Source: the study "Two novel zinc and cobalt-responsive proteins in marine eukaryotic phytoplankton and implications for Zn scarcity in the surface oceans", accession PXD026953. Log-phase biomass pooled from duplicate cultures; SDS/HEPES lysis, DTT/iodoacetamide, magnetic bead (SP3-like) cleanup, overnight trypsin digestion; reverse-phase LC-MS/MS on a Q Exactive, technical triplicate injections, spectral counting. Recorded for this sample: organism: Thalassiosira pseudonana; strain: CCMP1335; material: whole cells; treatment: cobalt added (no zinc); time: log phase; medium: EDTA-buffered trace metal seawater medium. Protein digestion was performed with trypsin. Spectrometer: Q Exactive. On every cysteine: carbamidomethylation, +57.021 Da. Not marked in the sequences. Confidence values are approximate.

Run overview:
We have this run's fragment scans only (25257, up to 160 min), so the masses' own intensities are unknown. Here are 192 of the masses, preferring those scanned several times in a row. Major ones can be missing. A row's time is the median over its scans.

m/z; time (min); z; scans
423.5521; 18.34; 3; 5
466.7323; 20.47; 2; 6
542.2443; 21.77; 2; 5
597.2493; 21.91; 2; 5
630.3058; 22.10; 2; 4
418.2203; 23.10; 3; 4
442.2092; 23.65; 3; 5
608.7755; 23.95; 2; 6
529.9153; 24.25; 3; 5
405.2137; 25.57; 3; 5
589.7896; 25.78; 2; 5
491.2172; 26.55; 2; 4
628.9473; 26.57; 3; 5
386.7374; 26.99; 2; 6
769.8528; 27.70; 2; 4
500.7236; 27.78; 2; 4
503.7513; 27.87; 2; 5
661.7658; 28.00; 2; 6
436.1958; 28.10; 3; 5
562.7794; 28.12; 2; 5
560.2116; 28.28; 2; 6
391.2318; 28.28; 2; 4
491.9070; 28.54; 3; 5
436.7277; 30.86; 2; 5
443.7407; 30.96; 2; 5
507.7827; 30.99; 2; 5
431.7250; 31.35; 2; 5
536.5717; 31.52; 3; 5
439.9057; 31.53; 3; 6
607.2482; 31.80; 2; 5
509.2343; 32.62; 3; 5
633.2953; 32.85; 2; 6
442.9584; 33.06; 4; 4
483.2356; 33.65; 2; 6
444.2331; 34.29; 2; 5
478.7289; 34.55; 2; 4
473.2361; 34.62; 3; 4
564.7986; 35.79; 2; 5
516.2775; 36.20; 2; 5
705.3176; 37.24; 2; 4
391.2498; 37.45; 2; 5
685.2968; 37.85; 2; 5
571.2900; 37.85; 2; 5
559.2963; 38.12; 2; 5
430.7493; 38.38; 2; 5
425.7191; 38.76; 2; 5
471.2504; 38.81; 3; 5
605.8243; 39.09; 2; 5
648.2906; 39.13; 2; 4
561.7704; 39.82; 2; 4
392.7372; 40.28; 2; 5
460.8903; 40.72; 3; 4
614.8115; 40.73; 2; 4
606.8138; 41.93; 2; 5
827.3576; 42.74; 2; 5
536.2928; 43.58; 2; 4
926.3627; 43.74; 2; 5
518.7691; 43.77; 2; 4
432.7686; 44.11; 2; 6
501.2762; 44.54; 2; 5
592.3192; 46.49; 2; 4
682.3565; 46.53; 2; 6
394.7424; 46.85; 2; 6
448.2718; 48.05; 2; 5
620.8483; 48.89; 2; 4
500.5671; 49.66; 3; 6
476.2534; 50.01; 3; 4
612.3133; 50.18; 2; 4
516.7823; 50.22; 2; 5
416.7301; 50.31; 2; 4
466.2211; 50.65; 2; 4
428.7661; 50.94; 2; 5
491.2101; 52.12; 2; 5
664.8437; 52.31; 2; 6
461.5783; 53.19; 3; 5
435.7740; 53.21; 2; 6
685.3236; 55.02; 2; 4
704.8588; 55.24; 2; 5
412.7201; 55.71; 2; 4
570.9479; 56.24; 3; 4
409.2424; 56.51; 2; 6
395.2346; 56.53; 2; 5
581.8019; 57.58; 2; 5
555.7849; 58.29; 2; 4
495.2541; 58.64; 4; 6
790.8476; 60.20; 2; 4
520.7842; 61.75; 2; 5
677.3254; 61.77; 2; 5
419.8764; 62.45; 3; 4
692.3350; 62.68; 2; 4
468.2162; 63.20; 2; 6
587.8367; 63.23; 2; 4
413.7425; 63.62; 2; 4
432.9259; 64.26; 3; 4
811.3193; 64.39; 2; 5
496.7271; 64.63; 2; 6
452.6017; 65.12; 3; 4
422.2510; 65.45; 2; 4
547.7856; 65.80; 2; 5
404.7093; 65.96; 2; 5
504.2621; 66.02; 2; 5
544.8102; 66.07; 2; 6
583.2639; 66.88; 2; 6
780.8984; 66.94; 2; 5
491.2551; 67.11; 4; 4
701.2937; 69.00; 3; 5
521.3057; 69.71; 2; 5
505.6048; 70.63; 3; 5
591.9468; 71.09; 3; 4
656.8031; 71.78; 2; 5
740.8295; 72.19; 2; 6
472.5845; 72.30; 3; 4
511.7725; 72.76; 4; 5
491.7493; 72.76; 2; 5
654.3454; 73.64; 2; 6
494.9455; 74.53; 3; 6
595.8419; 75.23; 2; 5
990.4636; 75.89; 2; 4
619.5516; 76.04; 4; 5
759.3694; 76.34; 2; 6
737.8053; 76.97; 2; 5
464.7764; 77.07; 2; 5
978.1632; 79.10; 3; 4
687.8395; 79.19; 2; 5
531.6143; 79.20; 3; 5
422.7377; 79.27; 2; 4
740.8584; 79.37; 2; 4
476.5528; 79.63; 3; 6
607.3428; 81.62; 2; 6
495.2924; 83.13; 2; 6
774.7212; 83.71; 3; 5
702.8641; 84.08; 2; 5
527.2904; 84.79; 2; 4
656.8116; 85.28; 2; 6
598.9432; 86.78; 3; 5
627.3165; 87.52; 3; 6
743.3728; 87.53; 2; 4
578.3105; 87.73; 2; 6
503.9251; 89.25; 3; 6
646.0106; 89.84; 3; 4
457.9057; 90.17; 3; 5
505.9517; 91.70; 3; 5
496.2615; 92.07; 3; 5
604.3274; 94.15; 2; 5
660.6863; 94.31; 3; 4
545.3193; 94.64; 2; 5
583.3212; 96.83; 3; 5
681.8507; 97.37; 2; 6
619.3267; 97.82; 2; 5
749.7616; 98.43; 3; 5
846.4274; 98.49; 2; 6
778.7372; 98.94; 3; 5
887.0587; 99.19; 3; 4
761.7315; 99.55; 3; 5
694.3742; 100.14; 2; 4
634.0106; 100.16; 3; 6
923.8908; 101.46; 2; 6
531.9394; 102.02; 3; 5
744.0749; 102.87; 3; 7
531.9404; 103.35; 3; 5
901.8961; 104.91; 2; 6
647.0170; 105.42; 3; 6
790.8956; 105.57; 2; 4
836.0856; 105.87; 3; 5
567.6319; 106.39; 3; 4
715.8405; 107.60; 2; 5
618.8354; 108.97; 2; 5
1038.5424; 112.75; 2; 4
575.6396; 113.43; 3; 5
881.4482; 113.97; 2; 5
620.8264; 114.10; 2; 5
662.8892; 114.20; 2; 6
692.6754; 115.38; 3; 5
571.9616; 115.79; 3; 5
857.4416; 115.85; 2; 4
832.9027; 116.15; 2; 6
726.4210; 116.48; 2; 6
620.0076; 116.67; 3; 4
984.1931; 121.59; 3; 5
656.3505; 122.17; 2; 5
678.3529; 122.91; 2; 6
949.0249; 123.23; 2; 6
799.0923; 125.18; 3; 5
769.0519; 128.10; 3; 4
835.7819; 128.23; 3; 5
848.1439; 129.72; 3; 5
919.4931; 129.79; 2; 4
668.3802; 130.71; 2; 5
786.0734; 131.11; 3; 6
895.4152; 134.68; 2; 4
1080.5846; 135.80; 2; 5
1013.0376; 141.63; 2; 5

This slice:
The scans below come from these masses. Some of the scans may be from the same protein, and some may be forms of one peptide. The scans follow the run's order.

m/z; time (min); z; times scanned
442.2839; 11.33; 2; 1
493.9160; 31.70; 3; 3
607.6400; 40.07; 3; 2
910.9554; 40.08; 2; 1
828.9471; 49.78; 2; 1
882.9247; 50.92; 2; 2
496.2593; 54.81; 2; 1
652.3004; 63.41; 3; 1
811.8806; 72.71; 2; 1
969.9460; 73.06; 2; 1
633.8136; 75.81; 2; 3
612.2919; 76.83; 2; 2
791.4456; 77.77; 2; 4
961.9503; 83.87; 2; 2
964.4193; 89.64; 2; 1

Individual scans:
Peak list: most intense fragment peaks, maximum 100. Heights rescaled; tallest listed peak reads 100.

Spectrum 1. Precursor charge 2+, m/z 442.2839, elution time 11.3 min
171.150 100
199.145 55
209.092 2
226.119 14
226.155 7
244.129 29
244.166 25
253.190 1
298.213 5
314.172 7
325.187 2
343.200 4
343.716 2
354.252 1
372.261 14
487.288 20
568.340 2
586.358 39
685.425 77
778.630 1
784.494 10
Likeliest peptide: VVVVDKPK
ID confidence: almost certain
Peaks accounted for: 244.166 = y2; 372.261 = y3; 487.288 = y4; 586.358 = y5; 685.425 = y6; 784.494 = y7; 199.145 = b2; 298.213 = b3; 226.155 = y2-H2O; 354.252 = y3-H2O; 171.150 = a2; 244.129 = internal DK; 314.172 = internal VVD; 343.200 = internal VDK

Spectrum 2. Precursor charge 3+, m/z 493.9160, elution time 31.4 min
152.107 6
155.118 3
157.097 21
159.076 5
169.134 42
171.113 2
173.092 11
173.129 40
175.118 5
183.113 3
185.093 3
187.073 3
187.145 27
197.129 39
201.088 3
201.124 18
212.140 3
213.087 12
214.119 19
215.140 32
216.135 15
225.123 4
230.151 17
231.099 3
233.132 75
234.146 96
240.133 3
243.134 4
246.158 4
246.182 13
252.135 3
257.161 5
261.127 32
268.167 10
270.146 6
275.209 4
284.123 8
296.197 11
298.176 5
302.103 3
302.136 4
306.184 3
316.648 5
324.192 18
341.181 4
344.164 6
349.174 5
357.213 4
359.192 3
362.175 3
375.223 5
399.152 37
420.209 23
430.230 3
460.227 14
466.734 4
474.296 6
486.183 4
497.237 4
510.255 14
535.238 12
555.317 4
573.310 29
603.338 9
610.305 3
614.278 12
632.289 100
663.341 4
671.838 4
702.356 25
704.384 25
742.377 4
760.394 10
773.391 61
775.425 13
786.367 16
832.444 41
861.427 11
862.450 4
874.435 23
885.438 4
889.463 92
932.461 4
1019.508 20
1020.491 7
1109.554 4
Likeliest peptide: M(+15.99)LTVSATKPDADSK
ID confidence: almost certain
Peaks accounted for: 234.146 = y2; 349.174 = y3; 420.209 = y4; 535.238 = y5; 632.289 = y6; 316.648 = y6++; 760.394 = y7; 861.427 = y8; 932.461 = y9; 466.734 = y9++; 1019.508 = y10; 510.255 = y10++; 610.305 = y12++; 261.127 = b2; 362.175 = b3; 216.135 = y2-H2O; 614.278 = y6-H2O; 742.377 = y7-H2O; 197.129 = b2-CH4SO; 298.176 = b3-CH4SO; 344.164 = b3-H2O; 555.317 = b6-CH4SO; 702.356 = b7-H2O; 233.132 = a2; 284.123 = internal PDA; 341.181 = internal KPD; 359.192 = internal TVSA; 399.152 = internal PDAD; 486.183 = internal PDADS

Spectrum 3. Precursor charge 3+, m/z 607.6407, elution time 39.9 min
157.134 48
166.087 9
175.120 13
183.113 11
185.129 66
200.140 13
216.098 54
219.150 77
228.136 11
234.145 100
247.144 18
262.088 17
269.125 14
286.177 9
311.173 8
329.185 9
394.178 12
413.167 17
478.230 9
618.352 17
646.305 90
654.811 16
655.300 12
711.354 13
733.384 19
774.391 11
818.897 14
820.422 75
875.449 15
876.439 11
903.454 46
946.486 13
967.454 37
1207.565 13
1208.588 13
Likeliest peptide: LATNLTCTATKPEADSK
ID confidence: almost certain
Peaks accounted for: 234.145 = y2; 646.305 = y6; 875.449 = y8; 946.486 = y9; 1207.565 = y11; 654.811 = y12++; 711.354 = y13++; 818.897 = y15++; 185.129 = b2; 286.177 = b3; 774.391 = b7; 166.087 = y3-H2O++; 157.134 = a2; 200.140 = internal NL-CO; 216.098 = internal TN; 228.136 = internal NL; 262.088 = internal TC; 311.173 = internal TNL-H2O; 329.185 = internal TNL; 413.167 = internal PEAD

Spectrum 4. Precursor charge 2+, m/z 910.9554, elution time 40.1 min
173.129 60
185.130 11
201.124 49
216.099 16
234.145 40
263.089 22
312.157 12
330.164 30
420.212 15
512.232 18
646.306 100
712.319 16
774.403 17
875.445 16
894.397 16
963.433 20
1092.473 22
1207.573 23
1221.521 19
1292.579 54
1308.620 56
Same neutral mass as scan 3, in a different charge state and at about the same time. The peaks in common include that scan's b2, y2, y6 and y11.
Likeliest peptide: LATNLTCTATKPEADSK
ID confidence: almost certain
Peaks accounted for: 234.145 = y2; 420.212 = y4; 646.306 = y6; 774.403 = y7; 1207.573 = y11; 1308.620 = y12; 185.130 = b2; 875.445 = b8; 216.099 = internal TN

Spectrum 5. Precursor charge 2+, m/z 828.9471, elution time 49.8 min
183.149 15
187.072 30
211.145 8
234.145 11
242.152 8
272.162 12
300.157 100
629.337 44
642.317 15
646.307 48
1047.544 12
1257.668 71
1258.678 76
Likeliest peptide: GEIVPITATKPEADSK at M+1
ID confidence: highly likely
Peaks accounted for: 234.145 = y2; 646.307 = y6; 1047.544 = y10; 1257.668 = y12; 629.337 = y12++; 187.072 = b2; 300.157 = b3; 272.162 = a3; 183.149 = internal PI-CO; 211.145 = internal PI; 1258.678 = y12 isotope

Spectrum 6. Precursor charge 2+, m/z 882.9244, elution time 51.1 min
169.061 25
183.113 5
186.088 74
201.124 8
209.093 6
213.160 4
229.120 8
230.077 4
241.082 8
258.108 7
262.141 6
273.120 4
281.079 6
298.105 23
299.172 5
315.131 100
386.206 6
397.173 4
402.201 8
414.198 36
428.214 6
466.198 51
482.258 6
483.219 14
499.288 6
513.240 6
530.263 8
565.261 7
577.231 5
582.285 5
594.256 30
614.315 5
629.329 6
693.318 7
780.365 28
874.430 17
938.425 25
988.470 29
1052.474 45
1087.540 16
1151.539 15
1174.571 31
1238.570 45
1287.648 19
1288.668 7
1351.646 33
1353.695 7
Likeliest peptide: GQEVLSVNGTSVQGM(+15.99)DK
ID confidence: almost certain
Peaks accounted for: 262.141 = y2; 466.198 = y4; 594.256 = y5; 780.365 = y7; 938.425 = y9; 1052.474 = y10; 1151.539 = y11; 1238.570 = y12; 1351.646 = y13; 186.088 = b2; 315.131 = b3; 414.198 = b4; 614.315 = b6; 402.201 = y4-CH4SO; 577.231 = y5-NH3; 629.329 = y6-CH4SO; 874.430 = y9-CH4SO; 988.470 = y10-CH4SO; 1087.540 = y11-CH4SO; 1174.571 = y12-CH4SO; 1287.648 = y13-CH4SO; 169.061 = b2-NH3; 298.105 = b3-NH3; 397.173 = b4-NH3; 386.206 = a4; 183.113 = internal LS-H2O; 201.124 = internal LS; 213.160 = internal VL; 229.120 = internal EV; 258.108 = internal QE; 273.120 = internal NGT

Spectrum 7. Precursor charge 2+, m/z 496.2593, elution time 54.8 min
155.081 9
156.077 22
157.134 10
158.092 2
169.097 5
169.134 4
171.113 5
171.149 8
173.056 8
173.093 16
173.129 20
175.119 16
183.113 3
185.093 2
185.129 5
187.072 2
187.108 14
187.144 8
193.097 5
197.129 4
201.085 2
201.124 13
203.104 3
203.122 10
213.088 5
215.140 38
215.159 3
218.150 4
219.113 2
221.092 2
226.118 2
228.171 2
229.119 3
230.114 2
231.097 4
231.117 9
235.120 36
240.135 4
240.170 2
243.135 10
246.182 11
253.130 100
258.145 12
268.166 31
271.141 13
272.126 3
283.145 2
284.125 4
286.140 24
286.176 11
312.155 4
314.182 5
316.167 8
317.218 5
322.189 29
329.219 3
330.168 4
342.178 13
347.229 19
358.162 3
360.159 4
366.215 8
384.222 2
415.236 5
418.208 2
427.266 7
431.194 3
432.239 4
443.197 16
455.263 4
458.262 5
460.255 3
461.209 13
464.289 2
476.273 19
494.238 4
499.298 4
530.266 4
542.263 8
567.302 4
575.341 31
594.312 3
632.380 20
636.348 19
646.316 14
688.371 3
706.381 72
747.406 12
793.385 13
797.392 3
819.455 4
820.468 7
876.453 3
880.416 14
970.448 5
Likeliest peptide: DGIMVETVK
ID confidence: almost certain
Peaks accounted for: 246.182 = y2; 347.229 = y3; 476.273 = y4; 575.341 = y5; 706.381 = y6; 173.056 = b2; 286.140 = b3; 228.171 = y2-H2O; 329.219 = y3-H2O; 458.262 = y4-H2O; 688.371 = y6-H2O; 258.145 = a3; 312.155 = internal VET-H2O; 330.168 = internal VET; 360.159 = internal MVE; 461.209 = internal MVET

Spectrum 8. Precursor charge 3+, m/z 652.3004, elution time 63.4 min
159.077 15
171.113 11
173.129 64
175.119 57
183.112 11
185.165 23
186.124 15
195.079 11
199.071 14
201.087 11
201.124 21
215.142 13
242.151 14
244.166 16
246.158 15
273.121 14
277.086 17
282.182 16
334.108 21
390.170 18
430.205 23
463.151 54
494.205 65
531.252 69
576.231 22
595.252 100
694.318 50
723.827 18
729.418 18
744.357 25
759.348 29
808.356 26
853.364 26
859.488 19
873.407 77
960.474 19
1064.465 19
Likeliest peptide: ADM(+15.99)EIVSINGTNVTGM(+15.99)DR
ID confidence: highly likely
Peaks accounted for: 175.119 = y1; 494.205 = y4; 595.252 = y5; 694.318 = y6; 808.356 = y7; 334.108 = b3; 463.151 = b4; 576.231 = b5; 273.121 = y2-NH3; 430.205 = y4-CH4SO; 531.252 = y5-CH4SO; 159.077 = a2; 390.170 = internal M(+15.99)EI

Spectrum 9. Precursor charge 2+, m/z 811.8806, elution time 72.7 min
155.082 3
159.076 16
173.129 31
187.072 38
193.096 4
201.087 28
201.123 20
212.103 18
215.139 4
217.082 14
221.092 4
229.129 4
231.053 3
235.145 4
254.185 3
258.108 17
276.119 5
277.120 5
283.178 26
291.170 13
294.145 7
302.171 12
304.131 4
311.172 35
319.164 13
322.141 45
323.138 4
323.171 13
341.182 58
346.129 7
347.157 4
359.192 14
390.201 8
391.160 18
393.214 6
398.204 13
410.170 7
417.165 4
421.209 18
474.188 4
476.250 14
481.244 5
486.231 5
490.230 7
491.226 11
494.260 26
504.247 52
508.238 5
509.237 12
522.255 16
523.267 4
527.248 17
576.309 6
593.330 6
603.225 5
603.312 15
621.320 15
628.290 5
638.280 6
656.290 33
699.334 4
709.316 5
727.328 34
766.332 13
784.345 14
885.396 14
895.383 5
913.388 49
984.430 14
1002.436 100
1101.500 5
Likeliest peptide: SITGYVPGGVSEEAGEA
ID confidence: highly likely
Peaks accounted for: 276.119 = y3; 347.157 = y4; 1002.436 = y11; 1101.500 = y12; 201.123 = b2; 302.171 = b3; 359.192 = b4; 522.255 = b5; 621.320 = b6; 201.087 = y2-H2O; 258.108 = y3-H2O; 984.430 = y11-H2O; 341.182 = b4-H2O; 504.247 = b5-H2O; 603.312 = b6-H2O; 173.129 = a2; 494.260 = a5; 593.330 = a6; 212.103 = internal PGG; 304.131 = internal TGY-H2O; 311.172 = internal VPGG; 322.141 = internal TGY; 398.204 = internal PGGVS; 417.165 = internal SEEA; 421.209 = internal TGYV; 527.248 = internal PGGVSE

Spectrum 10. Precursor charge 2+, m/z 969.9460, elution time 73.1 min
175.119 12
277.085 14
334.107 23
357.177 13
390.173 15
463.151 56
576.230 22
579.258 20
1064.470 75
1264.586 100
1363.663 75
Compared with scan 8, this peptide measures about 16.00 Da lighter. Shared peaks include scan 8's b3, b4, b5 and y1. Moved by the same mass: scan 8's y5 to 579.258.
Likeliest peptide: ADM(+15.99)EIVSINGTNVTGMDR
ID confidence: highly likely
Peaks accounted for: 175.119 = y1; 579.258 = y5; 1064.470 = y10; 1264.586 = y12; 1363.663 = y13; 334.107 = b3; 463.151 = b4; 576.230 = b5; 277.085 = internal M(+15.99)E; 390.173 = internal M(+15.99)EI

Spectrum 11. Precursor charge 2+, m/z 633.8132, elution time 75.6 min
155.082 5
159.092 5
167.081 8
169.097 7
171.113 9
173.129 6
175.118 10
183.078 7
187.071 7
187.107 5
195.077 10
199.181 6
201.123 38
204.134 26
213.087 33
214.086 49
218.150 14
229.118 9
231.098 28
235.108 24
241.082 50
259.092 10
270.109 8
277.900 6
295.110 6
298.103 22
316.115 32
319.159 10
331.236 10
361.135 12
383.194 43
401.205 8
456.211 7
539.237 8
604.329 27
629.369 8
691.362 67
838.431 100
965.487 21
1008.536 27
Likeliest peptide: EEGLFSGTDLAK
ID confidence: almost certain
Peaks accounted for: 218.150 = y2; 331.236 = y3; 604.329 = y6; 691.362 = y7; 838.431 = y8; 1008.536 = y10; 259.092 = b2; 316.115 = b3; 201.123 = y2-NH3; 241.082 = b2-H2O; 298.103 = b3-H2O; 231.098 = a2; 171.113 = internal GL; 187.071 = internal EG; 229.118 = internal DL; 235.108 = internal FS; 361.135 = internal SGTD; 401.205 = internal TDLA

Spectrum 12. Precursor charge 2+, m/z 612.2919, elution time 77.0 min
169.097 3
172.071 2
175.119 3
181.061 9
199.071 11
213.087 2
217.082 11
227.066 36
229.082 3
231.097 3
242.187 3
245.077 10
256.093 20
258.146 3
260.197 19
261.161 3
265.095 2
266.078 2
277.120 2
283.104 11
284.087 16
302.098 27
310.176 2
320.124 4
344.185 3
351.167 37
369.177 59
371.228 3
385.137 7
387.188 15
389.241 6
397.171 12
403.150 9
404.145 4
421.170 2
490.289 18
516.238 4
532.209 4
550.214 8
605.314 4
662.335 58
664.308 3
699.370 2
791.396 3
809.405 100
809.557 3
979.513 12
Likeliest peptide: EDGIFGDTELK
ID confidence: almost certain
Peaks accounted for: 260.197 = y2; 389.241 = y3; 490.289 = y4; 605.314 = y5; 662.335 = y6; 809.405 = y7; 979.513 = y9; 245.077 = b2; 302.098 = b3; 242.187 = y2-H2O; 371.228 = y3-H2O; 791.396 = y7-H2O; 227.066 = b2-H2O; 284.087 = b3-H2O; 397.171 = b4-H2O; 217.082 = a2; 213.087 = internal TE-H2O; 231.097 = internal TE; 261.161 = internal IF; 320.124 = internal FGD; 344.185 = internal TEL; 421.170 = internal FGDT

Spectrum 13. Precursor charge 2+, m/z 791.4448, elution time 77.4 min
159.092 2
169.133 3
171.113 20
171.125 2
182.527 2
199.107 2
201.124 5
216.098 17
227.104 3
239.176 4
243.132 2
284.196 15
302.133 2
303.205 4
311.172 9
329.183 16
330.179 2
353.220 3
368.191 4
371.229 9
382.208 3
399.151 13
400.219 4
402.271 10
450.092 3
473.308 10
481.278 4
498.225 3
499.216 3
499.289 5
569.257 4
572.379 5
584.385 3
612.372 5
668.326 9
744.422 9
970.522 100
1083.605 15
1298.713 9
Likeliest peptide: AVLSQLPEGDVAVGVK
ID confidence: almost certain
Peaks accounted for: 303.205 = y3; 402.271 = y4; 473.308 = y5; 572.379 = y6; 744.422 = y8; 970.522 = y10; 1083.605 = y11; 171.113 = b2; 284.196 = b3; 371.229 = b4; 499.289 = b5; 612.372 = b6; 353.220 = b4-H2O; 481.278 = b5-H2O; 199.107 = internal PE-CO; 201.124 = internal LS; 216.098 = internal SQ; 227.104 = internal PE; 311.172 = internal LSQ-H2O; 329.183 = internal LSQ; 399.151 = internal PEGD; 569.257 = internal PEGDVA

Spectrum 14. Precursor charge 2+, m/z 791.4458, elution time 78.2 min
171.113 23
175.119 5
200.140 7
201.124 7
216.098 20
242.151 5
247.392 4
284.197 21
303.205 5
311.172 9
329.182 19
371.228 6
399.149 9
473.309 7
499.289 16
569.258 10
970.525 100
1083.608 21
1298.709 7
Same precursor as scan 13. The peaks in common include scan 13's b2, b3, b4, b5, y3, y5, y10 and y11.
Likeliest peptide: AVLSQLPEGDVAVGVK
ID confidence: highly likely
Peaks accounted for: 303.205 = y3; 473.309 = y5; 970.525 = y10; 1083.608 = y11; 1298.709 = y13; 171.113 = b2; 284.197 = b3; 371.228 = b4; 499.289 = b5; 201.124 = internal LS; 216.098 = internal SQ; 242.151 = internal QL; 311.172 = internal LSQ-H2O; 329.182 = internal LSQ; 569.258 = internal PEGDVA

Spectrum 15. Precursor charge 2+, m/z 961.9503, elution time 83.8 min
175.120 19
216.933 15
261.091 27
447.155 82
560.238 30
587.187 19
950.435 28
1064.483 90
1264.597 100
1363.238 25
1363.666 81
Compared with scan 10, the neutral mass is about 15.99 Da lighter. The peaks in common include that scan's y1, y10, y12 and y13. Shifted by that mass: scan 10's b4 to 447.155, b5 to 560.238.
Likeliest peptide: ADMEIVSINGTNVTGMDR
ID confidence: highly likely
Peaks accounted for: 175.120 = y1; 950.435 = y9; 1064.483 = y10; 1264.597 = y12; 1363.666 = y13; 447.155 = b4; 560.238 = b5; 261.091 = internal ME

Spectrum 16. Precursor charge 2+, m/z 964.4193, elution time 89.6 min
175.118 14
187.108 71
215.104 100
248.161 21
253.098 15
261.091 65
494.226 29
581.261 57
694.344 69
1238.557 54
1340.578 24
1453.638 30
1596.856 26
Likeliest peptide: DVMENTDDNSILSDMTK
ID confidence: highly likely
Peaks accounted for: 248.161 = y2; 494.226 = y4; 581.261 = y5; 694.344 = y6; 1238.557 = y11; 1453.638 = y13; 215.104 = b2; 187.108 = a2; 261.091 = internal ME

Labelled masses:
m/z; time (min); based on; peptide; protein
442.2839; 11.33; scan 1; VVVVDKPK; PDZ domain-containing protein (B8BWS4)
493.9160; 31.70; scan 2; M(+15.99)LTVSATKPDADSK; PDZ domain-containing protein (B8BWS4)
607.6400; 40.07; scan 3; LATNLTCTATKPEADSK; PDZ domain-containing protein (B8BWS4)
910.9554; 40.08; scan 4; LATNLTCTATKPEADSK; PDZ domain-containing protein (B8BWS4)
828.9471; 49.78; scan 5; GEIVPITATKPEADSK at M+1; PDZ domain-containing protein (B8BWS4)
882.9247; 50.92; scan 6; GQEVLSVNGTSVQGM(+15.99)DK; PDZ domain-containing protein (B8BWS4)
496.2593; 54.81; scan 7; DGIMVETVK; PDZ domain-containing protein (B8BWS4)
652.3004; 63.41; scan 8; ADM(+15.99)EIVSINGTNVTGM(+15.99)DR; PDZ domain-containing protein (B8BWS4)
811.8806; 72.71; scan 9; SITGYVPGGVSEEAGEA; PDZ domain-containing protein (B8BWS4)
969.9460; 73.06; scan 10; ADM(+15.99)EIVSINGTNVTGMDR; PDZ domain-containing protein (B8BWS4)
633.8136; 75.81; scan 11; EEGLFSGTDLAK; PDZ domain-containing protein (B8BWS4)
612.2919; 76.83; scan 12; EDGIFGDTELK; PDZ domain-containing protein (B8BWS4)
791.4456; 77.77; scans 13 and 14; AVLSQLPEGDVAVGVK; PDZ domain-containing protein (B8BWS4)
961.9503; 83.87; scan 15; ADMEIVSINGTNVTGMDR; PDZ domain-containing protein (B8BWS4)
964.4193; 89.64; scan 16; DVMENTDDNSILSDMTK; PDZ domain-containing protein (B8BWS4)

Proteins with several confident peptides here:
- Scans 1, 2, 3, 4, 5, 6, 7, 8, 9, 10, 11, 12, 13, 14, 15 and 16: 12 peptides of PDZ domain-containing protein (THAPSDRAFT_21595, B8BWS4, Thalassiosira pseudonana). These scans cover residues 250-266, 275-291, 477-490, 520-537, 542-557, 597-607, 729-736, 741-757, 767-804 and 834-849 of its 1129 residues.